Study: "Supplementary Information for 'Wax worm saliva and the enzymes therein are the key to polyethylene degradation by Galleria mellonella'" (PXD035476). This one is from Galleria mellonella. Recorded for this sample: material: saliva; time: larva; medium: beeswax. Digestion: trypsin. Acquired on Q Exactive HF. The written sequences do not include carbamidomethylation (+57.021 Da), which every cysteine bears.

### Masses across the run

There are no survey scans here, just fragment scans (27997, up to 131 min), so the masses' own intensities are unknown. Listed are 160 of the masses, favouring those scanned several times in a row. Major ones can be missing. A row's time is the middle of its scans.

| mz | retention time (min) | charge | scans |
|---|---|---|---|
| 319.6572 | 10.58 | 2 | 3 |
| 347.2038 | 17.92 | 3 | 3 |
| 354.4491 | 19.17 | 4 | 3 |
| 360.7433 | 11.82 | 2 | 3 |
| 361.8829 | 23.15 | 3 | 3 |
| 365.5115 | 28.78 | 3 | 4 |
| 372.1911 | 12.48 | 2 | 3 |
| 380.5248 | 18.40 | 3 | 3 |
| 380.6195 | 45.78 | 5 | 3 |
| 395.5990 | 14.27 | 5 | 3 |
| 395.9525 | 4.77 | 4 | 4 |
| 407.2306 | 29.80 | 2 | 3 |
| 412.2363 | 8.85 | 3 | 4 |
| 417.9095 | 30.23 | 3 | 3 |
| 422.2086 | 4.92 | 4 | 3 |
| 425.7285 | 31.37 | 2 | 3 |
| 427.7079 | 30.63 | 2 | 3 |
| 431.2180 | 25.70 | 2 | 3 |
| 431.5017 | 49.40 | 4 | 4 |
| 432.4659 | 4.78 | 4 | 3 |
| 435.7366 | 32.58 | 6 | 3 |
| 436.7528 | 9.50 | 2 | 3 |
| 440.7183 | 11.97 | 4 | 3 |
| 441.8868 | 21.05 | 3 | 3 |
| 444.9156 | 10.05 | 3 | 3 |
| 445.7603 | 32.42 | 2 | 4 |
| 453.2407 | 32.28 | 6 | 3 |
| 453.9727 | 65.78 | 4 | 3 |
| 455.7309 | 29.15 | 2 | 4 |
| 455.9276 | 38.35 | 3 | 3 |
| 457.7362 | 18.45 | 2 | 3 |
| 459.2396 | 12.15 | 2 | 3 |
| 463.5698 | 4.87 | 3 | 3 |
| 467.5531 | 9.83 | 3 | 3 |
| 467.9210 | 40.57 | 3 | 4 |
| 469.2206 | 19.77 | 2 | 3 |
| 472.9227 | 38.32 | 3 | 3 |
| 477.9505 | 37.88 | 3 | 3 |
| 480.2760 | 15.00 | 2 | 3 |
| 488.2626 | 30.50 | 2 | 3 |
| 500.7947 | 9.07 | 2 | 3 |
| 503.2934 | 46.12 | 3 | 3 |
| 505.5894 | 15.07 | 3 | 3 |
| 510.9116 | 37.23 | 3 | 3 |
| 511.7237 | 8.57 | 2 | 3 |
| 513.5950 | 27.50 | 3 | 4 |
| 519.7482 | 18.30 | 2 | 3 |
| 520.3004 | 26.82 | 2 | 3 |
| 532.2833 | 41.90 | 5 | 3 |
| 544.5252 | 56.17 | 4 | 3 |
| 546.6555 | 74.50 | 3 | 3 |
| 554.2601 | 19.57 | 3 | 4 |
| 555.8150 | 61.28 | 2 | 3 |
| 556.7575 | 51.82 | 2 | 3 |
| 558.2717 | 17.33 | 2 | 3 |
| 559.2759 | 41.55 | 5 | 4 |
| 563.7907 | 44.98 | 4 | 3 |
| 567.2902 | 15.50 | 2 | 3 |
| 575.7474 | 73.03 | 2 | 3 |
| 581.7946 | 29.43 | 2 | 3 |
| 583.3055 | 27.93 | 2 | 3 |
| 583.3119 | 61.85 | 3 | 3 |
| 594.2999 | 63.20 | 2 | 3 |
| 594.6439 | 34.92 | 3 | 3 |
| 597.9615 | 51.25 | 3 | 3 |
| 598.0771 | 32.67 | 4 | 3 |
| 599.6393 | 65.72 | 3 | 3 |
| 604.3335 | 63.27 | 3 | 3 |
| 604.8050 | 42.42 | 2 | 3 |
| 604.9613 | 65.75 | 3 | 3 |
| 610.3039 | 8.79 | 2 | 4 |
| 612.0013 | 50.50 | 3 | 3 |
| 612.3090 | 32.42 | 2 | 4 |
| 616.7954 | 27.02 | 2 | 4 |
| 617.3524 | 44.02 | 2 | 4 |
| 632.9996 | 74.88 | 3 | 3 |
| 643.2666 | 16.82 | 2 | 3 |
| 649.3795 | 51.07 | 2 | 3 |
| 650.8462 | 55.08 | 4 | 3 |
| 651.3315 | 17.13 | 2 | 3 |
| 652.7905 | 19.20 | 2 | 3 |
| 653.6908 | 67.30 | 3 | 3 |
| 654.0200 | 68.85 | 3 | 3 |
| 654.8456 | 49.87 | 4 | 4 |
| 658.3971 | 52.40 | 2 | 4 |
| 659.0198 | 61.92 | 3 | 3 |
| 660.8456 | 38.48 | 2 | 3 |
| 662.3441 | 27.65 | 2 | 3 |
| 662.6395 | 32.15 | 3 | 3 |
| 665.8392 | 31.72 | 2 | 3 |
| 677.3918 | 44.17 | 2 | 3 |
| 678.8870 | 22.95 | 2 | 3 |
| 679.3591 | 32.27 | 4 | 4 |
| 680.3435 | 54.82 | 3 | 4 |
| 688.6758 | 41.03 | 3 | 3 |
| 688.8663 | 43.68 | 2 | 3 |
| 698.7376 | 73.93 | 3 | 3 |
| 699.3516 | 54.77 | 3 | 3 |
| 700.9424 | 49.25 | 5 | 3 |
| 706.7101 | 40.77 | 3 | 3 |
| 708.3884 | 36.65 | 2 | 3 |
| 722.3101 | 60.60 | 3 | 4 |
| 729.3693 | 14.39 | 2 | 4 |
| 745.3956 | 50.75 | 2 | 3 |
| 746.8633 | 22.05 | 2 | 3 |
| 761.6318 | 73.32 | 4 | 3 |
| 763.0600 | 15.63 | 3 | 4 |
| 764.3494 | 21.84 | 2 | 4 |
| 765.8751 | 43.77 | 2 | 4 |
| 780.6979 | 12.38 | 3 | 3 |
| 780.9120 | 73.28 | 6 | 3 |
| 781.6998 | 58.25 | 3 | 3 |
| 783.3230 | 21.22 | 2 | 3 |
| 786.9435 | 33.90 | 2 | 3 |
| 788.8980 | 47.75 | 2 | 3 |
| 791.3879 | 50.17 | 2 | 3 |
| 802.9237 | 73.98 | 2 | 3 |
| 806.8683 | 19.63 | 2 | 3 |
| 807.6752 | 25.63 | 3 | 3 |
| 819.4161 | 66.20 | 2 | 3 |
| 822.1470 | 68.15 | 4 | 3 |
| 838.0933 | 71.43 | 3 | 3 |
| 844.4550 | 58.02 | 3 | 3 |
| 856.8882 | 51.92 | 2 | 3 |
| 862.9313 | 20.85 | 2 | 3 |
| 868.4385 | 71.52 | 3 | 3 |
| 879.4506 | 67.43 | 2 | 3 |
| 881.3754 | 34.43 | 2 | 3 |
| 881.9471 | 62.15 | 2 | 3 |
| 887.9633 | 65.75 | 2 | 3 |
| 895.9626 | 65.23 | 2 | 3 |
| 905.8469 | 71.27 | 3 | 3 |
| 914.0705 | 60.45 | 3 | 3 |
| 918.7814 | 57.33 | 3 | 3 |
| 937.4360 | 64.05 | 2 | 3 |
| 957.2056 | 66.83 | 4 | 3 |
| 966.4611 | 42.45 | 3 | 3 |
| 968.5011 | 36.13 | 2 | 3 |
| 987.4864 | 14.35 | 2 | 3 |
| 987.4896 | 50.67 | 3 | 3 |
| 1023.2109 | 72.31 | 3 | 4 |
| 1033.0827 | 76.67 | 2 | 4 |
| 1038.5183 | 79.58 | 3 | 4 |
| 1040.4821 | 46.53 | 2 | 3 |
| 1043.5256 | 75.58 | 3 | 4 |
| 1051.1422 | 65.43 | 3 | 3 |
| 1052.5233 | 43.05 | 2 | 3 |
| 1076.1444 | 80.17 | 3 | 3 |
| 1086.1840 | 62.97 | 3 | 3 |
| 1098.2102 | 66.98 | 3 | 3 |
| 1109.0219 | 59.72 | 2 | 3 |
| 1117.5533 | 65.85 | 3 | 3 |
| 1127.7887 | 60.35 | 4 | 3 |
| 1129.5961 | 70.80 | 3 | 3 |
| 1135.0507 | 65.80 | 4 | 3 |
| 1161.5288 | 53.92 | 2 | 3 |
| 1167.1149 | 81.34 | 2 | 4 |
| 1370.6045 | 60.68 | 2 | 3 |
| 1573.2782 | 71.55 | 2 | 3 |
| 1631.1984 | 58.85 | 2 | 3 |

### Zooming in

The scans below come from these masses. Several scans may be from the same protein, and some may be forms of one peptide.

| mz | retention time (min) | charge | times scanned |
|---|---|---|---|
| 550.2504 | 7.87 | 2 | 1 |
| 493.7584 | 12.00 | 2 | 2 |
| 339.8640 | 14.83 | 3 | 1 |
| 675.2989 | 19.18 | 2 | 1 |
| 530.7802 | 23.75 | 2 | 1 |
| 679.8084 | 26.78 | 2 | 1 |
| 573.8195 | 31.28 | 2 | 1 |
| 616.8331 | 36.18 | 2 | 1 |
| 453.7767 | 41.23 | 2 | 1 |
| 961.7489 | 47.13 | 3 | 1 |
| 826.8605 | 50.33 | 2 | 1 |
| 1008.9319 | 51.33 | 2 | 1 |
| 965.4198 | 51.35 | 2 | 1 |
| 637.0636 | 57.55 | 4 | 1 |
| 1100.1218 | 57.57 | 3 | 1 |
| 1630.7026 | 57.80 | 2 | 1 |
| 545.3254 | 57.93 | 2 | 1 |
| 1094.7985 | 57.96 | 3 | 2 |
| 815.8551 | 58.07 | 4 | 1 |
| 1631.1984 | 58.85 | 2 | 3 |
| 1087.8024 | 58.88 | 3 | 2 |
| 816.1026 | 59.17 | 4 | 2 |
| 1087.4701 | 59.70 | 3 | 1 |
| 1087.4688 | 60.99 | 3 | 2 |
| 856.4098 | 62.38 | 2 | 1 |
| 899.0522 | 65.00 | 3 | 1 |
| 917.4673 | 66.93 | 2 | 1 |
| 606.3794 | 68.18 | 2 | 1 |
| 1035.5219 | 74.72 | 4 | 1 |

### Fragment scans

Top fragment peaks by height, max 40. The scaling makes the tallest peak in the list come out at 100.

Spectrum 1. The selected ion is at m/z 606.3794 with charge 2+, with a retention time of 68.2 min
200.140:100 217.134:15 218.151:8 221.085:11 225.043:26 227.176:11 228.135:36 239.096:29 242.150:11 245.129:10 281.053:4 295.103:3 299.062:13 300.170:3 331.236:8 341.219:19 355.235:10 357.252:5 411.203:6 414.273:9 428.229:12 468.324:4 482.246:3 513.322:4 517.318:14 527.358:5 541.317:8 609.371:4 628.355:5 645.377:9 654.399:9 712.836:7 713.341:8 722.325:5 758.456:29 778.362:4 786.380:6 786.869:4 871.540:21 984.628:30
Best hit: NILLLQWLAK
Reliability: 0.99
Other possibilities: -
From: Uncharacterized protein LOC113514943 (LOC113514943, A0A6J1WJK3)
Ions assigned: {"a2": 200.140, "y2": 218.151, "int. IL": 227.176, "b2": 228.135, "int. LQ": 242.150, "int. WL": 300.170, "y3": 331.236, "b3": 341.219, "int. LLQ": 355.235, "int. LQW": 428.229, "y4": 517.318, "int. LLQW": 541.317, "y5-NH3": 628.355, "y5": 645.377, "y6": 758.456, "y7": 871.540, "y8": 984.628}

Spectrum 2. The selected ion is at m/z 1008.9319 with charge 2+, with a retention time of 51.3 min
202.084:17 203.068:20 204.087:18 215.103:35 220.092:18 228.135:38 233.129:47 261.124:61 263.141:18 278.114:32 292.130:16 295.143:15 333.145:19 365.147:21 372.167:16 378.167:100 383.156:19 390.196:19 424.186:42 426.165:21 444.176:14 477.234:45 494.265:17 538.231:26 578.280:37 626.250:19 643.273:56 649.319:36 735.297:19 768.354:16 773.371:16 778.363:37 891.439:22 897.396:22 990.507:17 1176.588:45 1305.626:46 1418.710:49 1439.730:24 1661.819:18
Best hit: DVYVYQEGEQYPYYNS
Reliability: 0.99
Other possibilities: -
From: Arylphorin (LOC113516268, Q24995)
Ions assigned: {"y2-H2O": 202.084, "y2-NH3": 203.068, "b2": 215.103, "y2": 220.092, "y3-H2O": 365.147, "b3": 378.167, "y3": 383.156, "int. YPY": 424.186, "b4": 477.234, "int. PYYN": 538.231, "y5-NH3": 626.250, "y5": 643.273, "b6": 768.354, "b7": 897.396}

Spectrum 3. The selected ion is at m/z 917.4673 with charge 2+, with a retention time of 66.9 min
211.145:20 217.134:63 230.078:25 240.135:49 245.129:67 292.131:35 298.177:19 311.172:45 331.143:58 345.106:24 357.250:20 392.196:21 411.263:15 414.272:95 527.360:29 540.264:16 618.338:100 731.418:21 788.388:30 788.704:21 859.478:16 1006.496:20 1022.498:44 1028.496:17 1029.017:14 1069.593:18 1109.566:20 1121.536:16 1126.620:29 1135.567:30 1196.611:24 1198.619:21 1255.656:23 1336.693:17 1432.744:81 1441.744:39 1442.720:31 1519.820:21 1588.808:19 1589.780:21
Best hit: LGCAPSLLSFYESVYK
Reliability: 0.90
Other possibilities: -
From: Uncharacterized protein LOC113514943 (LOC113514943, A0A6J1WJK3)
Ions assigned: {"b3": 331.143, "y6": 788.388, "y8": 1022.498, "y9": 1135.567, "y12": 1432.744}

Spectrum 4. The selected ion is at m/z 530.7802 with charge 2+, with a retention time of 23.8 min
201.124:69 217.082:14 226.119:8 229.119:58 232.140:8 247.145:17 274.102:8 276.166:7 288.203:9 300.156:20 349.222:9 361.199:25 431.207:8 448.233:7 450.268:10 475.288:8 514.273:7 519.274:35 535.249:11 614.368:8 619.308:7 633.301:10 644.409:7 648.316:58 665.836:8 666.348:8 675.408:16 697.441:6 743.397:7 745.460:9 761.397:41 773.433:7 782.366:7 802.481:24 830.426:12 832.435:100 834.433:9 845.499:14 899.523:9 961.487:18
Best hit: VEALEACLR
Reliability: 0.99
Other possibilities: -
From: Sorting nexin-2 (LOC113521694, A0A6J1X7X2)
Ions assigned: {"a2": 201.124, "b2": 229.119, "y2": 288.203, "b3": 300.156, "y3-NH3": 431.207, "y3": 448.233, "y4": 519.274, "y5": 648.316, "y6": 761.397, "y7": 832.435, "y8": 961.487}

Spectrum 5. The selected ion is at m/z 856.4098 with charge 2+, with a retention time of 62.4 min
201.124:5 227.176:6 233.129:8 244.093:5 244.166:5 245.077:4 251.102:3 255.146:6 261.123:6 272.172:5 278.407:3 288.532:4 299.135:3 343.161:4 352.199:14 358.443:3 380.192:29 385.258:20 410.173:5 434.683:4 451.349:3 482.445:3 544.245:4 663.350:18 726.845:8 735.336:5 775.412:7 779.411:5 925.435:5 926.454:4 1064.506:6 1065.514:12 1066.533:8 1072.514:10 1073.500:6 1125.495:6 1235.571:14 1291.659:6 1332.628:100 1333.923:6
Best hit: (+42.01)-SLHPYFFDYDLPR
Reliability: 0.99
Other possibilities: -
From: Protein lethal(2)essential for life-like (LOC113519392, A0A6J1WVN7)
Ions assigned: {"int. PY-CO": 233.129, "y2-NH3": 255.146, "int. PY": 261.123, "y2": 272.172, "a3": 352.199, "b3": 380.192, "y3": 385.258, "int. FFD": 410.173, "y5": 663.350, "y11-NH3++": 726.845, "y11++": 735.336, "y7": 925.435, "y8": 1072.514, "y9": 1235.571, "y10": 1332.628}

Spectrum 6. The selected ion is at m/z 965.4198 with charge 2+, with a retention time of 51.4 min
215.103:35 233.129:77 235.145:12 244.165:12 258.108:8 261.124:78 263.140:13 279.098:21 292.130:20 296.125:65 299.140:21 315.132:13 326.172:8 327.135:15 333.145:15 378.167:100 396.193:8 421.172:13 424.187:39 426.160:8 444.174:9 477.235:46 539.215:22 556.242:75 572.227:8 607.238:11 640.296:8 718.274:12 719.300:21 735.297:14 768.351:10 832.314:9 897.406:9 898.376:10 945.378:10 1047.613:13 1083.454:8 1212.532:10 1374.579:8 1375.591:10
Against scan 2, the neutral mass is about 87.02 Da lighter. Recurring here: that scan's b2, b3, b4, b6 and b7. Moved by the same mass: that scan's y3 to 296.125 (y2 here), y5 to 556.242 (y4 here).
Best hit: DVYVYQEGEQYPYYN
Reliability: 0.99
Other possibilities: -
From: Arylphorin (LOC113516268, Q24995)
Ions assigned: {"b2": 215.103, "int. YP-CO": 233.129, "int. VY-CO": 235.145, "int. QE": 258.108, "int. YP": 261.124, "int. VY": 263.140, "y2-NH3": 279.098, "int. YQ": 292.130, "y2": 296.125, "int. YY-CO": 299.140, "int. QEG": 315.132, "int. YY": 327.135, "b3": 378.167, "int. YQE": 421.172, "int. YPY": 424.187, "int. QEGE": 444.174, "b4": 477.235, "y4-NH3": 539.215, "y4": 556.242, "b5": 640.296, "y5": 719.300, "b6": 768.351, "b7": 897.406, "b9": 1083.454, "b11": 1374.579, "b11 iso1": 1375.591}

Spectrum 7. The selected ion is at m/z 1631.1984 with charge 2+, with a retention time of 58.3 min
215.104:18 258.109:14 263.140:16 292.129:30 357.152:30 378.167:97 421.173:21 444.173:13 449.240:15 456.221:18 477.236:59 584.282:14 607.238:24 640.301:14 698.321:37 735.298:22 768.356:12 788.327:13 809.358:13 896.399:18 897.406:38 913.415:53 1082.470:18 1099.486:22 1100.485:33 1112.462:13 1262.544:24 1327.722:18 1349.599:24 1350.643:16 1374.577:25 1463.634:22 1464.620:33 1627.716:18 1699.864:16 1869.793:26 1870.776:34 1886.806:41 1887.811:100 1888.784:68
Best hit: DVYVYQEGEQYPYYN(+0.98)SYWSQNQVSNH
Reliability: 0.45
Other possibilities: DVYVYQEGEQYPYYNSYWSQNQVSNH as its M+1 isotope, probability 0.45
From: Arylphorin (LOC113516268, Q24995)
Ions assigned (first sequence): {"b2": 215.104, "int. QE": 258.109, "int. VY": 263.140, "int. YQ": 292.129, "y3": 357.152, "b3": 378.167, "int. YQE": 421.173, "int. QEGE": 444.173, "a4": 449.240, "y4": 456.221, "b4": 477.236, "y5": 584.282, "b5": 640.301, "y6": 698.321, "b6": 768.356, "y7-NH3": 809.358, "y8-NH3": 896.399, "b7": 897.406, "y8": 913.415, "y9-NH3": 1082.470, "y9": 1099.486, "y10": 1262.544, "y11": 1349.599, "b11": 1374.577, "y12": 1464.620, "y15-H2O": 1869.793, "y15-NH3": 1870.776, "y15": 1887.811}

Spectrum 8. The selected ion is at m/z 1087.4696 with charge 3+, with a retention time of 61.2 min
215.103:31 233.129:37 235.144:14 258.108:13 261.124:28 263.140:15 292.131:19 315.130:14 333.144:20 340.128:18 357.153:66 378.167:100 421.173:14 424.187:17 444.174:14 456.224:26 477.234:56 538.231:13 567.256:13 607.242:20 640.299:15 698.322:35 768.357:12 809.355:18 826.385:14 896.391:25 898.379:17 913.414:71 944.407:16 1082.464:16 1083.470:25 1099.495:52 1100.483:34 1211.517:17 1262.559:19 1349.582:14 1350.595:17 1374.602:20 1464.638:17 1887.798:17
Compared with scan 2, this peptide measures about 1243.54 Da heavier. The peaks in common include scan 2's b2, b3, b4 and b6.
Best hit: DVYVYQEGEQYPYYNSYWSQNQVSNH
Reliability: 0.99
Other possibilities: -
From: Arylphorin (LOC113516268, Q24995)
Ions assigned: {"b2": 215.103, "int. YP-CO": 233.129, "int. VY-CO": 235.144, "int. QE": 258.108, "int. YP": 261.124, "int. VY": 263.140, "int. YQ": 292.131, "int. QEG": 315.130, "y3-NH3": 340.128, "y3": 357.153, "b3": 378.167, "int. YQE": 421.173, "int. YPY": 424.187, "int. QEGE": 444.174, "y4": 456.224, "b4": 477.234, "int. PYYN": 538.231, "y5-NH3": 567.256, "b5": 640.299, "y6": 698.322, "b6": 768.357, "y7-NH3": 809.355, "y7": 826.385, "y8-NH3": 896.391, "y8": 913.414, "y9-NH3": 1082.464, "b9": 1083.470, "y9": 1099.495, "b10": 1211.517, "y10": 1262.559, "y11": 1349.582, "y11 iso1": 1350.595}

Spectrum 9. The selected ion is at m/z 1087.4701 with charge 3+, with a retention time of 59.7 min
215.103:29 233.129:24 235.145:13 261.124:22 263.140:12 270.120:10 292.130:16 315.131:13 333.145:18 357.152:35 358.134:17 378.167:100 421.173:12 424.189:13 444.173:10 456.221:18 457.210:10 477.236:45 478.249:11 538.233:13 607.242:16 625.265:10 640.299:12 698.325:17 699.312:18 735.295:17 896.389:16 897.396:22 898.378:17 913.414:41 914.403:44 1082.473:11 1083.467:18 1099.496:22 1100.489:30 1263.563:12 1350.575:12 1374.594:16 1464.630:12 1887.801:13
The same precursor as scan 8, but 2 min earlier. The peaks in common include that scan's b4, b5, b9, y3, y4, y6, y8 and y9.
Best hit: DVYVYQEGEQYPYYNSYWSQNQVSNH
Reliability: 0.99
Other possibilities: -
From: Arylphorin (LOC113516268, Q24995)
Ions assigned: {"b2": 215.103, "int. YP-CO": 233.129, "int. VY-CO": 235.145, "int. YP": 261.124, "int. VY": 263.140, "y2": 270.120, "int. YQ": 292.130, "int. QEG": 315.131, "y3": 357.152, "b3": 378.167, "int. YQE": 421.173, "int. YPY": 424.189, "int. QEGE": 444.173, "y4": 456.221, "y8++": 457.210, "b4": 477.236, "int. PYYN": 538.233, "int. PYYNS": 625.265, "b5": 640.299, "y6": 698.325, "y8-NH3": 896.389, "b7": 897.396, "y8": 913.414, "y9-NH3": 1082.473, "b9": 1083.467, "y9": 1099.496, "b11": 1374.594}

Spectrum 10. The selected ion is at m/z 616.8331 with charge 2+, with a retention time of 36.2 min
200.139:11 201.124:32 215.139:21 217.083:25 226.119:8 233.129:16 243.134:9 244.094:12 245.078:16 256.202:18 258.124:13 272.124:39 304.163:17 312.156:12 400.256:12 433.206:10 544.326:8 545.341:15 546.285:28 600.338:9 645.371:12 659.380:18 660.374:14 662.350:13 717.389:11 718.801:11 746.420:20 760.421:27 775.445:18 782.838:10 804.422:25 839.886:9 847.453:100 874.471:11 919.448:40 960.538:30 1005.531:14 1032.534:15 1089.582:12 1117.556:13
Best hit: SLLDSGDVTIGR
Reliability: 0.90
Other possibilities: -
From: Serine protease inhibitor 77Ba-like (LOC113513298, A0A6J1WNA8)
Ions assigned: {"b2": 201.124, "y5": 545.341, "y6": 660.374, "y7": 717.389, "y8": 804.422, "y9": 919.448, "y10": 1032.534}
Probable second peptide in the scan: AAEISTILEER/2 at m/z 616.33, with b3 272.124, y2 304.163, y3 433.206, y4 546.285, y6 760.421, y7 847.453, y8 960.538, y9 1089.582

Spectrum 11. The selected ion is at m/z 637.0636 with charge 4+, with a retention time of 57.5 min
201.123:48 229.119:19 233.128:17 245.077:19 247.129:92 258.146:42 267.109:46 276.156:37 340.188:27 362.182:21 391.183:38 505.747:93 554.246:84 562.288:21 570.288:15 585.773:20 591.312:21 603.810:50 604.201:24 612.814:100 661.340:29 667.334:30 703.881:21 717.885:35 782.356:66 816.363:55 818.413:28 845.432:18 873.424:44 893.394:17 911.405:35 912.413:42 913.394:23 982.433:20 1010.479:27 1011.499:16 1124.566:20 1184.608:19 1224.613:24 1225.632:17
Best hit: HELAQFFHITPLEAEDIYDEK
Reliability: 0.99
Other possibilities: -
From: Uncharacterized protein LOC113514943 (LOC113514943, A0A6J1WJK3)
Ions assigned: {"int. DI-CO": 201.123, "int. DI": 229.119, "int. ED": 245.077, "y2-H2O": 258.146, "b2": 267.109, "y2": 276.156, "int. PLE": 340.188, "b3-H2O": 362.182, "y3": 391.183, "b8++": 505.747, "y4": 554.246, "b9++": 562.288, "b10-H2O++": 603.810, "b10++": 612.814, "b11++": 661.340, "y5": 667.334, "b12++": 717.885, "y6": 782.356, "a7": 845.432, "b7": 873.424, "y7-H2O": 893.394, "y7": 911.405, "y8": 982.433, "b8": 1010.479, "b10": 1224.613}

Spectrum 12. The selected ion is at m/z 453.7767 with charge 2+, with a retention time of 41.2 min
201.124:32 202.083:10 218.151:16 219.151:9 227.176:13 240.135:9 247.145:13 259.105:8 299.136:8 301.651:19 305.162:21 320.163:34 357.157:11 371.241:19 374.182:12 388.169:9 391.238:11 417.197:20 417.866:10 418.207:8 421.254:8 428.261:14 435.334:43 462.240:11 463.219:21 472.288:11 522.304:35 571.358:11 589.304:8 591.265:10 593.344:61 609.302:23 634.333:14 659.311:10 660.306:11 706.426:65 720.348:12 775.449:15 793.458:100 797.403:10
Best hit: ISLATVFR
Reliability: 0.95
Other possibilities: -
From: Serine protease inhibitor 77Ba-like (LOC113513298, A0A6J1WNA8)
Ions assigned: {"b2": 201.124, "int. VF-CO": 219.151, "int. VF": 247.145, "y2-NH3": 305.162, "y3": 421.254, "y4": 522.304, "y5": 593.344, "y6": 706.426, "y7-H2O": 775.449, "y7": 793.458}

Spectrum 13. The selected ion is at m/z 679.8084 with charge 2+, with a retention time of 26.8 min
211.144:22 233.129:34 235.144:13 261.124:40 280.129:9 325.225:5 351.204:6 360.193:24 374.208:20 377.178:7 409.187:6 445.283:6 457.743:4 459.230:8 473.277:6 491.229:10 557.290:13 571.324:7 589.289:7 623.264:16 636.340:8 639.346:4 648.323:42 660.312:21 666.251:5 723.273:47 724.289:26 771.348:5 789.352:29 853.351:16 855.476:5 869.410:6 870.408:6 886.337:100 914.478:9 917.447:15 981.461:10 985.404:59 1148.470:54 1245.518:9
Best hit: LPYVYGCESDR
Reliability: 0.99
Other possibilities: -
From: Uncharacterized protein LOC113514943 (LOC113514943, A0A6J1WJK3)
Ions assigned: {"b2": 211.144, "int. PY-CO": 233.129, "int. PY": 261.124, "int. PYV": 360.193, "b3": 374.208, "y3": 377.178, "a4": 445.283, "b4": 473.277, "y10++": 623.264, "b5": 636.340, "y5": 666.251, "y6": 723.273, "y7": 886.337, "y8": 985.404, "y9": 1148.470, "y10": 1245.518}

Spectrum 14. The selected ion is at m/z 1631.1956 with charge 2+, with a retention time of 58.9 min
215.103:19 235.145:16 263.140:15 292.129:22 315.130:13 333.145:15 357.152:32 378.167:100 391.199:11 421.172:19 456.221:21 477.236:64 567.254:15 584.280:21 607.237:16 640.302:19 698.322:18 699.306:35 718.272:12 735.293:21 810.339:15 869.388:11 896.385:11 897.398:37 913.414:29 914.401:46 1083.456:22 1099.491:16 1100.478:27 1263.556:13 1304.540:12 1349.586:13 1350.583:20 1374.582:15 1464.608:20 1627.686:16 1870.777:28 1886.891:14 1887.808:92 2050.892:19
Compared with scan 9, this peptide measures about 0.99 Da heavier. Recurring here: that scan's b3, b4, b5, b7, b9, b11, y3 and y4. Shifted by that mass: that scan's y6 to 699.306, y8 to 914.401, y9 to 1100.478.
Best hit: DVYVYQEGEQYPYYNSYWSQN(+0.98)QVSNH
Reliability: 0.95
Other possibilities: -
From: Arylphorin (LOC113516268, Q24995)
Ions assigned: {"b2": 215.103, "int. VY-CO": 235.145, "int. VY": 263.140, "int. YQ": 292.129, "int. QEG": 315.130, "y3": 357.152, "b3": 378.167, "int. VYQ": 391.199, "int. YQE": 421.172, "y4": 456.221, "b4": 477.236, "y5-NH3": 567.254, "y5": 584.280, "b5": 640.302, "y6": 699.306, "y7-NH3": 810.339, "y8-H2O": 896.385, "b7": 897.398, "y8": 914.401, "b9": 1083.456, "y9": 1100.478, "y10": 1263.556, "y11": 1350.583, "b11": 1374.582, "y12": 1464.608, "y13": 1627.686, "y15-NH3": 1870.777, "y15": 1887.808, "y16": 2050.892}

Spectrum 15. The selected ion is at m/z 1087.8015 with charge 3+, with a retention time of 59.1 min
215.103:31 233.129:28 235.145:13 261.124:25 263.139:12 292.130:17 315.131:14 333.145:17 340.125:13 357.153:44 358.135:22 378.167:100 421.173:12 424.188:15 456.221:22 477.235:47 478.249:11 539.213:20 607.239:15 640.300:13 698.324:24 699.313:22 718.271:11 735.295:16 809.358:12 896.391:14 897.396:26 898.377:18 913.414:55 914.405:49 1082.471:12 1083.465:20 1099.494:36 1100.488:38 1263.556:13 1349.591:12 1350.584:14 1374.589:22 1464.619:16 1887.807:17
The same neutral mass as scan 14, in a different charge state and at about the same time. A modification may sit on another residue here, which would move the fragments between the two sites. The peaks in common include scan 14's b5, b7, b9, b11, y3, y4, y12 and y15.
Best hit: DVYVYQEGEQYPYYN(+0.98)SYWSQNQVSNH
Reliability: 0.60
Other possibilities: DVYVYQEGEQYPYYNSYWSQN(+0.98)QVSNH, probability 0.15; DVYVYQEGEQYPYYNSYWSQ(+0.98)NQVSNH, probability 0.10
From: Arylphorin (LOC113516268, Q24995)
Ions assigned (first sequence): {"b2": 215.103, "int. YP-CO": 233.129, "int. VY-CO": 235.145, "int. YP": 261.124, "int. VY": 263.139, "int. YQ": 292.130, "int. QEG": 315.131, "y3-NH3": 340.125, "y3": 357.153, "b3": 378.167, "int. YQE": 421.173, "int. YPY": 424.188, "y4": 456.221, "b4": 477.235, "int. PYYN(+0.98)": 539.213, "b5": 640.300, "y6": 698.324, "y7-NH3": 809.358, "y8-NH3": 896.391, "b7": 897.396, "y8": 913.414, "y9-NH3": 1082.471, "b9": 1083.465, "y9": 1099.494, "y9 iso1": 1100.488, "y11": 1349.591, "y11 iso1": 1350.584, "b11": 1374.589, "y12": 1464.619, "y15": 1887.807}

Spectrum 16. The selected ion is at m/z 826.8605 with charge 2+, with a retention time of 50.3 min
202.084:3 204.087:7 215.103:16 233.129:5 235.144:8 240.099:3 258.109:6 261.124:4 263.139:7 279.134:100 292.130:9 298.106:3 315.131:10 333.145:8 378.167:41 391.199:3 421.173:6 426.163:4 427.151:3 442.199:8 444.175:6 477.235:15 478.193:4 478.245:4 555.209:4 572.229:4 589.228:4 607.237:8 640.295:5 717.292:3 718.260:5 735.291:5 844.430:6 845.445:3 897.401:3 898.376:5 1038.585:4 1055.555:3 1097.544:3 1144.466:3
Relative to scan 6, this peptide measures about 277.12 Da lighter. Shared peaks include that scan's b2, b3, b4, b5 and b7.
Best hit: DVYVYQEGEQYPY
Reliability: 0.99
Other possibilities: -
From: Arylphorin (LOC113516268, Q24995)
Ions assigned: {"b2": 215.103, "int. VY-CO": 235.144, "int. QE-H2O": 240.099, "int. QE": 258.109, "y2-H2O": 261.124, "int. VY": 263.139, "y2": 279.134, "int. YQ": 292.130, "int. QEG": 315.131, "b3": 378.167, "int. VYQ": 391.199, "int. YQE": 421.173, "y3": 442.199, "int. QEGE": 444.175, "b4": 477.235, "int. YQEG": 478.193, "b5": 640.295, "b7": 897.401}

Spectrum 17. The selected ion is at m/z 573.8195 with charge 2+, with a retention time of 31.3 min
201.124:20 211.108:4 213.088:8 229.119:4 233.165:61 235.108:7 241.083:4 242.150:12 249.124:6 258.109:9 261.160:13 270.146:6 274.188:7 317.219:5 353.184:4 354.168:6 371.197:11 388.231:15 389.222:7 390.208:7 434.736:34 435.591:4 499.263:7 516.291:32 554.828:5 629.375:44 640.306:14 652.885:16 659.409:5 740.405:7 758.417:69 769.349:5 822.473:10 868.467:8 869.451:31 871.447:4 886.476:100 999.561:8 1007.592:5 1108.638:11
Best hit: FLQELQNVR
Reliability: 0.99
Other possibilities: -
From: Uncharacterized protein LOC113514943 (LOC113514943, A0A6J1WJK3)
Ions assigned: {"a2": 233.165, "int. LQ": 242.150, "int. QE": 258.109, "b2": 261.160, "y2": 274.188, "y3": 388.231, "b3": 389.222, "y7-H2O++": 434.736, "y4-NH3": 499.263, "y4": 516.291, "y5": 629.375, "y6-H2O": 740.405, "y6": 758.417, "y7-H2O": 868.467, "y7-NH3": 869.451, "y7": 886.476, "y8": 999.561}

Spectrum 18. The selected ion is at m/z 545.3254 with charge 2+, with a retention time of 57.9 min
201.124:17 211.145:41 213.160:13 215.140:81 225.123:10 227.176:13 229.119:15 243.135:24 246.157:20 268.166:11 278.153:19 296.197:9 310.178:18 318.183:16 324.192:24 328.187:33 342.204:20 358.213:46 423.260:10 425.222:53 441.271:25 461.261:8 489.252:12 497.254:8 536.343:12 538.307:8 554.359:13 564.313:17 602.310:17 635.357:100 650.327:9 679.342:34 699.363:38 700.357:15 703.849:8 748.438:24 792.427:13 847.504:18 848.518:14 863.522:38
Best hit: EIVLPIFMK
Reliability: 0.99
Other possibilities: -
From: Uncharacterized protein LOC113514943 (LOC113514943, A0A6J1WJK3)
Ions assigned: {"int. LP": 211.145, "int. IV": 213.160, "a2": 215.140, "b2-H2O": 225.123, "b2": 243.135, "y2": 278.153, "y5++": 318.183, "b3-H2O": 324.192, "b3": 342.204, "int. PIF": 358.213, "y3": 425.222, "int. PIFM": 489.252, "y4": 538.307, "y5": 635.357, "y6": 748.438, "y7": 847.504}

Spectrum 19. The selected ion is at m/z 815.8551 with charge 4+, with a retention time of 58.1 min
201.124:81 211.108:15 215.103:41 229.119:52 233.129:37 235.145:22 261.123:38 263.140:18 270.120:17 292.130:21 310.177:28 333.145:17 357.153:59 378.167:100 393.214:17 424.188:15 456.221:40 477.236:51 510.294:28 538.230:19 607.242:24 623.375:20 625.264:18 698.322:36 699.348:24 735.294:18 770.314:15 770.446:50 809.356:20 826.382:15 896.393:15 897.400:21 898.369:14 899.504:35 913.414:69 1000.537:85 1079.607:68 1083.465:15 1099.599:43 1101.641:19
Same neutral mass as scan 9, in a different charge state, but 2 min earlier. The peaks in common include scan 9's b4, b7, b9, y2, y3, y4, y6 and y8.
Best hit: DVYVYQEGEQYPYYNSYWSQNQVSNH
Reliability: 0.90
Other possibilities: -
From: Arylphorin (LOC113516268, Q24995)
Ions assigned: {"b2": 215.103, "y2": 270.120, "y3": 357.153, "b3": 378.167, "int. YPY": 424.188, "y4": 456.221, "b4": 477.236, "int. PYYN": 538.230, "int. PYYNS": 625.264, "y6": 698.322, "y7-NH3": 809.356, "y7": 826.382, "y8-NH3": 896.393, "b7": 897.400, "y8": 913.414, "b9": 1083.465}

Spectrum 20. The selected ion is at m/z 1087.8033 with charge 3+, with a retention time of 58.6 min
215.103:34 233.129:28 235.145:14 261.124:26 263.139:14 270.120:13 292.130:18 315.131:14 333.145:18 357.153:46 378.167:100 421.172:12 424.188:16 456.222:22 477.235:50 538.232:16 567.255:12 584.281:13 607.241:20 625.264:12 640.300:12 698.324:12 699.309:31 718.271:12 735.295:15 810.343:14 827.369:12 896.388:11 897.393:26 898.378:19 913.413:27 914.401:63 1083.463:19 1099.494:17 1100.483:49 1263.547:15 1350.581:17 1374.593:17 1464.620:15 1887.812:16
Same neutral mass as scan 14, at another charge and at about the same time. Shared peaks include scan 14's y5, y6, y8, y9, y10, y11, y12 and y15.
Best hit: DVYVYQEGEQYPYYNSYWSQN(+0.98)QVSNH
Reliability: 0.90
Other possibilities: DVYVYQEGEQYPYYNSYWSQ(+0.98)NQVSNH, probability 0.05
From: Arylphorin (LOC113516268, Q24995)
Ions assigned (first sequence): {"b2": 215.103, "int. YP-CO": 233.129, "int. VY-CO": 235.145, "int. YP": 261.124, "int. VY": 263.139, "y2": 270.120, "int. YQ": 292.130, "int. QEG": 315.131, "y3": 357.153, "b3": 378.167, "int. YQE": 421.172, "int. YPY": 424.188, "y4": 456.222, "b4": 477.235, "int. PYYN": 538.232, "y5-NH3": 567.255, "y5": 584.281, "int. PYYNS": 625.264, "b5": 640.300, "y6": 699.309, "y7-NH3": 810.343, "y7": 827.369, "y8-H2O": 896.388, "b7": 897.393, "y8": 914.401, "b9": 1083.463, "y9": 1100.483, "y10": 1263.547, "y11": 1350.581, "b11": 1374.593, "y12": 1464.620, "y15": 1887.812}

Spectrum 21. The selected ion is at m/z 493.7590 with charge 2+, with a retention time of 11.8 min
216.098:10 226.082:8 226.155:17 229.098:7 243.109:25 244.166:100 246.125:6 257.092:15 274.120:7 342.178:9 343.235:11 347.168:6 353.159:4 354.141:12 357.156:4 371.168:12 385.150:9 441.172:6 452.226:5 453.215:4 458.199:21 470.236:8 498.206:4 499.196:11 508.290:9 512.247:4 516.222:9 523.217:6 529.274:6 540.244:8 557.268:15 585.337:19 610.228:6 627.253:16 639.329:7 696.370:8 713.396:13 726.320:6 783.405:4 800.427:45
Best hit: no peptide assigned

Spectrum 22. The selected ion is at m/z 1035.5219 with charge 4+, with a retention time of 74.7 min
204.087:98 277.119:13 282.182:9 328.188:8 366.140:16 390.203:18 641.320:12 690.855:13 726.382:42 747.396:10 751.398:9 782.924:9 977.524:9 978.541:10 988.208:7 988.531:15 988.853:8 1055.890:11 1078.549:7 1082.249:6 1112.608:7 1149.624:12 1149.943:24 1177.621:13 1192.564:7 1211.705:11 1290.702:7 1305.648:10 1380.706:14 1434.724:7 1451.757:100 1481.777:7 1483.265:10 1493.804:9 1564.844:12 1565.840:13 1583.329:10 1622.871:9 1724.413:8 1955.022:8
Best hit: unknown

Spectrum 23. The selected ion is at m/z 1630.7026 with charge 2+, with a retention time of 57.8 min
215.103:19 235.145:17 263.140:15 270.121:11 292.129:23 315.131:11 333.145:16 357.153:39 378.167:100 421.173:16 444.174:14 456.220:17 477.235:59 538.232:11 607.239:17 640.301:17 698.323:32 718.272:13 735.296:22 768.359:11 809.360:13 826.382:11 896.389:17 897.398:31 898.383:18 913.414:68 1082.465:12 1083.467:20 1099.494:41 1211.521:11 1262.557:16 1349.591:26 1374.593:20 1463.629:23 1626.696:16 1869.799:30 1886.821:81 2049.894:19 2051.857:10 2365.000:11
Same neutral mass as scan 19, at another charge and at about the same time. Shared peaks include scan 19's b7, b9, y2, y3, y4, y6, y7 and y8.
Best hit: DVYVYQEGEQYPYYNSYWSQNQVSNH
Reliability: 0.99
Other possibilities: -
From: Arylphorin (LOC113516268, Q24995)
Ions assigned: {"b2": 215.103, "int. VY-CO": 235.145, "int. VY": 263.140, "y2": 270.121, "int. YQ": 292.129, "int. QEG": 315.131, "y3": 357.153, "b3": 378.167, "int. YQE": 421.173, "int. QEGE": 444.174, "y4": 456.220, "b4": 477.235, "int. PYYN": 538.232, "b5": 640.301, "y6": 698.323, "b6": 768.359, "y7-NH3": 809.360, "y7": 826.382, "y8-NH3": 896.389, "b7": 897.398, "y8": 913.414, "y9-NH3": 1082.465, "b9": 1083.467, "y9": 1099.494, "b10": 1211.521, "y10": 1262.557, "y11": 1349.591, "b11": 1374.593, "y12": 1463.629, "y13": 1626.696, "y15-NH3": 1869.799, "y15": 1886.821, "y16": 2049.894}

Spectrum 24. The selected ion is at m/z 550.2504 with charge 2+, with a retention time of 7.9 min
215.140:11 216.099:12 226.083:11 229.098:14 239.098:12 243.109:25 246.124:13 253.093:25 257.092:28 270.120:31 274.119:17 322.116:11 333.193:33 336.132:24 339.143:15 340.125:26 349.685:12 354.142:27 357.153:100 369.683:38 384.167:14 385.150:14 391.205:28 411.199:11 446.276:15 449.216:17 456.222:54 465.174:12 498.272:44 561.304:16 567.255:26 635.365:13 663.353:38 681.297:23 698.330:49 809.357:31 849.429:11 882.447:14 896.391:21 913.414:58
Relative to scan 8, the neutral mass is about 2160.90 Da lighter. The peaks in common include scan 8's y3, y4, y6 and y8.
Best hit: WSQNQVSNH
Reliability: 0.99
Other possibilities: -
From: Arylphorin (LOC113516268, Q24995)
Ions assigned: {"int. SQ": 216.099, "int. QN": 243.109, "a2": 246.124, "y2-NH3": 253.093, "y2": 270.120, "b2": 274.119, "y3-H2O": 339.143, "y3-NH3": 340.125, "y3": 357.153, "b3-H2O": 384.167, "b3-NH3": 385.150, "y4": 456.222, "y5-NH3": 567.255, "y6-NH3": 681.297, "y6": 698.330, "y7-NH3": 809.357, "y8-NH3": 896.391, "y8": 913.414}

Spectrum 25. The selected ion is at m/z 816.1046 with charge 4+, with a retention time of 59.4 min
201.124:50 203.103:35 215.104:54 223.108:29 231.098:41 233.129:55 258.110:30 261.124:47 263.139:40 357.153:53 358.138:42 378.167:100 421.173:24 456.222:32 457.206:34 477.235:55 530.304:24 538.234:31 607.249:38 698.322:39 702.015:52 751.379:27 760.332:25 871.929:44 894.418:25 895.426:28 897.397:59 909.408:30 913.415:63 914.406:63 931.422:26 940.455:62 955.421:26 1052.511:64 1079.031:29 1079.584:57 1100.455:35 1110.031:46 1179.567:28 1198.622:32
Best hit: DVYVYQEGEQYPYYNSYWSQNQVSNH as its M+1 isotope
Reliability: 0.80
Other possibilities: DVYVYQEGEQYPYYN(+0.98)SYWSQNQVSNH, probability 0.05
From: Arylphorin (LOC113516268, Q24995)
Ions assigned (first sequence): {"b2": 215.104, "y3": 357.153, "b3": 378.167, "int. YQE": 421.173, "y4": 456.222, "y8++": 457.206, "b4": 477.235, "int. PYYN": 538.234, "y6": 698.322, "b7": 897.397, "y8": 913.415}

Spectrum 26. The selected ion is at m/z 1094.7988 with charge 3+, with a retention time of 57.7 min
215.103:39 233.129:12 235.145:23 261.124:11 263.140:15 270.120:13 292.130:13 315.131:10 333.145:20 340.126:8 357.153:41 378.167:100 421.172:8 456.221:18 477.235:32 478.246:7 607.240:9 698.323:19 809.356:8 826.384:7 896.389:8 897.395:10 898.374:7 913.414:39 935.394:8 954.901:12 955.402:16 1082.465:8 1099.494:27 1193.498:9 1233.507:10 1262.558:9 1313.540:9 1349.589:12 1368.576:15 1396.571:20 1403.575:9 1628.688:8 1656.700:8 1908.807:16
Against scan 19, the neutral mass is about 21.98 Da heavier. The peaks in common include that scan's b4, b7, y2, y3, y4, y6, y7 and y8.
Best hit: DVYVYQEGEQYPYYNSYWSQNQVSNH + a sodium ion in place of a proton (+21.982 Da) (site open)
Reliability: 0.90
Other possibilities: -
From: Arylphorin (LOC113516268, Q24995)
Ions assigned: {"b2": 215.103, "int. YP-CO": 233.129, "int. VY-CO": 235.145, "int. YP": 261.124, "int. VY": 263.140, "y2": 270.120, "int. YQ": 292.130, "int. QEG": 315.131, "y3-NH3": 340.126, "y3": 357.153, "b3": 378.167, "int. YQE": 421.172, "y4": 456.221, "b4": 477.235, "y6": 698.323, "y7-NH3": 809.356, "y7": 826.384, "y8-NH3": 896.389, "b7": 897.395, "y8": 913.414, "y15-NH3++": 935.394, "y9-NH3": 1082.465, "y9": 1099.494, "y19++": 1193.498, "b10": 1233.507, "y10": 1262.558, "y21-NH3++": 1313.540, "y11": 1349.589, "a11": 1368.576, "b11": 1396.571, "y22++": 1403.575, "a13": 1628.688, "b13": 1656.700}

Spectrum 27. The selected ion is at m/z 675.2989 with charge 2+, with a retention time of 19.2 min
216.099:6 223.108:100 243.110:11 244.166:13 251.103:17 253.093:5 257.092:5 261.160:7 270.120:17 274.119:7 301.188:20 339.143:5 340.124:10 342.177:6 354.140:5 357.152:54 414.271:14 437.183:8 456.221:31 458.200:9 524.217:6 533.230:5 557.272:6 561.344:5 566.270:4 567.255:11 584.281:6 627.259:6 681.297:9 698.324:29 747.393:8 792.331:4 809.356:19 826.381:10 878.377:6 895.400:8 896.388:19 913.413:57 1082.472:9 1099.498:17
Compared with scan 24, this peptide measures about 250.10 Da heavier. Recurring here: scan 24's y2, y3, y4, y6 and y8. Shifted by that mass: scan 24's b2 to 524.217 (b4 here).
Best hit: SYWSQNQVSNH
Reliability: 0.99
Other possibilities: -
From: Arylphorin (LOC113516268, Q24995)
Ions assigned: {"int. SQ": 216.099, "a2": 223.108, "int. QN": 243.110, "b2": 251.103, "y2-NH3": 253.093, "y2": 270.120, "int. WS": 274.119, "y3-H2O": 339.143, "y3-NH3": 340.124, "int. NQV": 342.177, "y3": 357.152, "b3": 437.183, "y4": 456.221, "int. SQNQ": 458.200, "b4": 524.217, "y5-H2O": 566.270, "y5-NH3": 567.255, "y5": 584.281, "y6-NH3": 681.297, "y6": 698.324, "y7-NH3": 809.356, "y7": 826.381, "y8-H2O": 895.400, "y8-NH3": 896.388, "y8": 913.413, "y9-NH3": 1082.472, "y9": 1099.498}

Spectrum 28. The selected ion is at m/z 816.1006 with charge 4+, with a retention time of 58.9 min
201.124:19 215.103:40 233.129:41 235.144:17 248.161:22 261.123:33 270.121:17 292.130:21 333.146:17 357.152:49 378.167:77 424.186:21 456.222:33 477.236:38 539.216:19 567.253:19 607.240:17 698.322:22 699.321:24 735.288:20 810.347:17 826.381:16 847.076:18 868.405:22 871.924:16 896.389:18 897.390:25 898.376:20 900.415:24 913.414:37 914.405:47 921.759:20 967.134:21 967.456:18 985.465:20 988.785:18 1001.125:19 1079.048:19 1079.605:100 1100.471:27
Same neutral mass as scan 14, at another charge and at about the same time. A modification may sit on another residue here, which would move the fragments between the two sites. The peaks in common include scan 14's b2, b3, b4, y3 and y4.
Best hit: DVYVYQEGEQYPYYN(+0.98)SYWSQNQVSNH
Reliability: 0.50
Other possibilities: DVYVYQEGEQ(+0.98)YPYYNSYWSQNQVSNH, probability 0.15; DVYVYQ(+0.98)EGEQYPYYNSYWSQNQVSNH, probability 0.10; DVYVYQEGEQYPYYNSYWSQNQVSNH as its M+1 isotope, probability 0.05
From: Arylphorin (LOC113516268, Q24995), if the peptide is right
Ions assigned (first sequence): {"b2": 215.103, "y2": 270.121, "y3": 357.152, "b3": 378.167, "int. YPY": 424.186, "y4": 456.222, "b4": 477.236, "int. PYYN(+0.98)": 539.216, "y5-NH3": 567.253, "y6": 698.322, "y7": 826.381, "y8-NH3": 896.389, "y8": 913.414}

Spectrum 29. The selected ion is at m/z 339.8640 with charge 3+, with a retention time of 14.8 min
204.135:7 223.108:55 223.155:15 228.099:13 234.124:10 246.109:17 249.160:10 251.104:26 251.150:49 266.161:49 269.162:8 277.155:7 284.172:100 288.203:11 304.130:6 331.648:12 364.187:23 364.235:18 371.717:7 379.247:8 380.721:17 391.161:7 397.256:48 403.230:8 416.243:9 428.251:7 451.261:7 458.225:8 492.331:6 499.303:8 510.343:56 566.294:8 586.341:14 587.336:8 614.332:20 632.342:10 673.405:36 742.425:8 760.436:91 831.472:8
Best hit: VSASYLLHK
Reliability: 0.99
Other possibilities: -
From: Uncharacterized protein LOC113514943 (LOC113514943, A0A6J1WJK3)
Ions assigned: {"int. SY-CO": 223.108, "int. LH-CO": 223.155, "int. SAS-H2O": 228.099, "int. SAS": 246.109, "int. YL-CO": 249.160, "int. SY": 251.104, "int. LH": 251.150, "y2-H2O": 266.161, "int. YL": 277.155, "y2": 284.172, "int. SYL": 364.187, "int. LLH": 364.235, "y6-H2O++": 371.717, "y3-H2O": 379.247, "y6++": 380.721, "y3": 397.256, "y7++": 416.243, "y4-H2O": 492.331, "y4": 510.343, "y5": 673.405, "y6-H2O": 742.425, "y6": 760.436, "y7": 831.472}

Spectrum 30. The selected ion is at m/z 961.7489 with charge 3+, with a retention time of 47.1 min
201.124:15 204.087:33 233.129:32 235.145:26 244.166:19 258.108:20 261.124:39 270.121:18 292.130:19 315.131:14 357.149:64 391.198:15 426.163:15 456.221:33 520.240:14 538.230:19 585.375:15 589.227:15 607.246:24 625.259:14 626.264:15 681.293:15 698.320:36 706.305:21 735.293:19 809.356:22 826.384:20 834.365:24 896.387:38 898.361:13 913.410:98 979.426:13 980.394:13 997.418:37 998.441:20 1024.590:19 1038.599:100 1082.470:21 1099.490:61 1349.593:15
Against scan 8, this peptide measures about 377.16 Da lighter. Recurring here: scan 8's y3, y4, y6, y7, y8, y9 and y11. Moved by the same mass: that scan's b6 to 391.198 (b3 here), b9 to 706.305 (b6 here), b10 to 834.365 (b7 here).
Best hit: VYQEGEQYPYYNSYWSQNQVSNH
Reliability: 0.99
Other possibilities: -
From: Arylphorin (LOC113516268, Q24995)
Ions assigned: {"int. YP-CO": 233.129, "a2": 235.145, "int. QE": 258.108, "int. YP": 261.124, "y2": 270.121, "int. YQ": 292.130, "int. QEG": 315.131, "y3": 357.149, "b3": 391.198, "y4": 456.221, "b4": 520.240, "int. PYYN": 538.230, "int. PYYNS": 625.259, "y6-NH3": 681.293, "y6": 698.320, "b6": 706.305, "y7-NH3": 809.356, "y7": 826.384, "b7": 834.365, "y8-NH3": 896.387, "y8": 913.410, "b8-H2O": 979.426, "b8-NH3": 980.394, "b8": 997.418, "y9-NH3": 1082.470, "y9": 1099.490, "y11": 1349.593}

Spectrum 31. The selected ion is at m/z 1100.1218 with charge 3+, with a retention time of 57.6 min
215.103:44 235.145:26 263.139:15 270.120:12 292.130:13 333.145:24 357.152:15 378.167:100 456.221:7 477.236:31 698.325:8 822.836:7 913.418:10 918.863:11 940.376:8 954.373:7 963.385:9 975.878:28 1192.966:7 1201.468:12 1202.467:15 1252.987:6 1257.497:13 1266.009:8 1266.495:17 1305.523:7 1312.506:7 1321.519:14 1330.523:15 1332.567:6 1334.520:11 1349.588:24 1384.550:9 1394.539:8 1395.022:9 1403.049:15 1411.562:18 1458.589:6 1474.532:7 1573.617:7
Best hit: DVYVYQEGEQYPYYNSYWSQNQVSNH, carrying a potassium ion in place of a proton (+37.956 Da) at an undetermined site
Reliability: 0.40
Other possibilities: -
From: Arylphorin (LOC113516268, Q24995), if the peptide is right
Ions assigned: {"b2": 215.103, "int. VY-CO": 235.145, "int. VY": 263.139, "y2": 270.120, "int. YQ": 292.130, "y3": 357.152, "b3": 378.167, "y4": 456.221, "b4": 477.236, "y6": 698.325, "y8": 913.418, "y19-NH3++": 1192.966, "y20-NH3++": 1257.497, "y20++": 1266.009, "y21-NH3++": 1321.519, "y11-NH3": 1332.567, "y11": 1349.588, "b11-H2O": 1394.539, "y22-NH3++": 1403.049, "y22++": 1411.562}

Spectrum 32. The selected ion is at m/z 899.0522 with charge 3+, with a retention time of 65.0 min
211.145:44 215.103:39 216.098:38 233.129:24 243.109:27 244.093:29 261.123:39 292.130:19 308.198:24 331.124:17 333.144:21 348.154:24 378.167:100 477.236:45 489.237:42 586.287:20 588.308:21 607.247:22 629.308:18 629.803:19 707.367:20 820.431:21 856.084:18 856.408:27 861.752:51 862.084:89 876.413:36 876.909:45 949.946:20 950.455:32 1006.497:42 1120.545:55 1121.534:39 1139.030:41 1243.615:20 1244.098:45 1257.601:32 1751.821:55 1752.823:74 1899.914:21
Relative to scan 8, this peptide measures about 565.25 Da lighter. Shared peaks include scan 8's b2, b3 and b4. Shifted by that mass: that scan's y8 to 348.154 (y3 here).
Best hit: DVYVYQEGEQYPYYNSYWSQN
Reliability: 0.90
Other possibilities: -
From: Arylphorin (LOC113516268, Q24995)
Ions assigned: {"b2": 215.103, "y2-H2O": 243.109, "y2-NH3": 244.093, "y2": 261.123, "y3-NH3": 331.124, "y3": 348.154, "b3": 378.167, "b4": 477.236}

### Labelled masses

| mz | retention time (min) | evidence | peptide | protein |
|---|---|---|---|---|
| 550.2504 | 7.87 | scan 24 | WSQNQVSNH | LOC113516268 |
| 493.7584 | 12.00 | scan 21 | unknown | - |
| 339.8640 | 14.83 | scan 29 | VSASYLLHK | Uncharacterized protein LOC113514943 (A0A6J1WJK3) |
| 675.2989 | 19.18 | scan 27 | SYWSQNQVSNH | LOC113516268 |
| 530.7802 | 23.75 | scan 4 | VEALEACLR | Sorting nexin-2 (A0A6J1X7X2) |
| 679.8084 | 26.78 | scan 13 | LPYVYGCESDR | Uncharacterized protein LOC113514943 (A0A6J1WJK3) |
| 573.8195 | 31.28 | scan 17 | FLQELQNVR | Uncharacterized protein LOC113514943 (A0A6J1WJK3) |
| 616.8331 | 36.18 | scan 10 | SLLDSGDVTIGR | Serine protease inhibitor 77Ba-like (A0A6J1WNA8) |
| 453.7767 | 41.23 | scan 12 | ISLATVFR | Serine protease inhibitor 77Ba-like (A0A6J1WNA8) |
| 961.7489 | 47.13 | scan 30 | VYQEGEQYPYYNSYWSQNQVSNH | LOC113516268 |
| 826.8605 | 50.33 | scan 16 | DVYVYQEGEQYPY | LOC113516268 |
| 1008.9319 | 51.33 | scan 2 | DVYVYQEGEQYPYYNS | LOC113516268 |
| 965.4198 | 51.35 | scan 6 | DVYVYQEGEQYPYYN | LOC113516268 |
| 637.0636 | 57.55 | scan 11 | HELAQFFHITPLEAEDIYDEK | Uncharacterized protein LOC113514943 (A0A6J1WJK3) |
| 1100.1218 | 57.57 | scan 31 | DVYVYQEGEQYPYYNSYWSQNQVSNH with a potassium ion in place of a proton (+37.956 Da); the site is not settled (only a guess) | LOC113516268, if the peptide is right |
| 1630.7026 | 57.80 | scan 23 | DVYVYQEGEQYPYYNSYWSQNQVSNH | LOC113516268 |
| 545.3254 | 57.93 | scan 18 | EIVLPIFMK | Uncharacterized protein LOC113514943 (A0A6J1WJK3) |
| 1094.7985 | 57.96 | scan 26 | DVYVYQEGEQYPYYNSYWSQNQVSNH and a sodium ion in place of a proton (+21.982 Da), position not fixed by the fragments | LOC113516268 |
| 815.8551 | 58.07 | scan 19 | DVYVYQEGEQYPYYNSYWSQNQVSNH | LOC113516268 |
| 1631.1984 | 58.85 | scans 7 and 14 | DVYVYQEGEQYPYYNSYWSQN(+0.98)QVSNH | LOC113516268 |
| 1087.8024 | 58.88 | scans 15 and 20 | DVYVYQEGEQYPYYNSYWSQN(+0.98)QVSNH (site uncertain) | LOC113516268 |
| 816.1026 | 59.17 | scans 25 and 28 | DVYVYQEGEQYPYYNSYWSQNQVSNH as its M+1 isotope (uncertain) | LOC113516268 |
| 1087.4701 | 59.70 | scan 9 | DVYVYQEGEQYPYYNSYWSQNQVSNH | LOC113516268 |
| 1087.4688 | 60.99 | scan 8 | DVYVYQEGEQYPYYNSYWSQNQVSNH | LOC113516268 |
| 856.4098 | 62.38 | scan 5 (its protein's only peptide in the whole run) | (+42.01)-SLHPYFFDYDLPR | Protein lethal(2)essential for life-like (A0A6J1WVN7) (rests on one peptide) |
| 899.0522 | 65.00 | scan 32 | DVYVYQEGEQYPYYNSYWSQN | LOC113516268 |
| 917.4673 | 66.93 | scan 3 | LGCAPSLLSFYESVYK | Uncharacterized protein LOC113514943 (A0A6J1WJK3) |
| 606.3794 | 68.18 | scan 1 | NILLLQWLAK | Uncharacterized protein LOC113514943 (A0A6J1WJK3) |
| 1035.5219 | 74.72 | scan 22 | unknown | - |

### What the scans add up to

- Scans 1, 3, 11, 13, 17, 18 and 29: 7 peptides of Uncharacterized protein LOC113514943 (LOC113514943, A0A6J1WJK3). These scans cover residues 41-51, 99-107, 225-234, 255-263, 273-281, 472-492 and 553-568 of its 579 residues.
- Scans 2, 6, 7, 8, 9, 14, 15, 16, 19, 20, 23, 24, 25, 26, 27, 30 and 32: 8 peptides of Arylphorin (LOC113516268, Q24995). These scans cover residues 677-702 of its 702 residues. Scans 28 and 31 may belong here too.
- Scans 10 and 12: 2 peptides of Serine protease inhibitor 77Ba-like (LOC113513298, A0A6J1WNA8). These scans cover residues 104-115 and 276-283 of its 404 residues.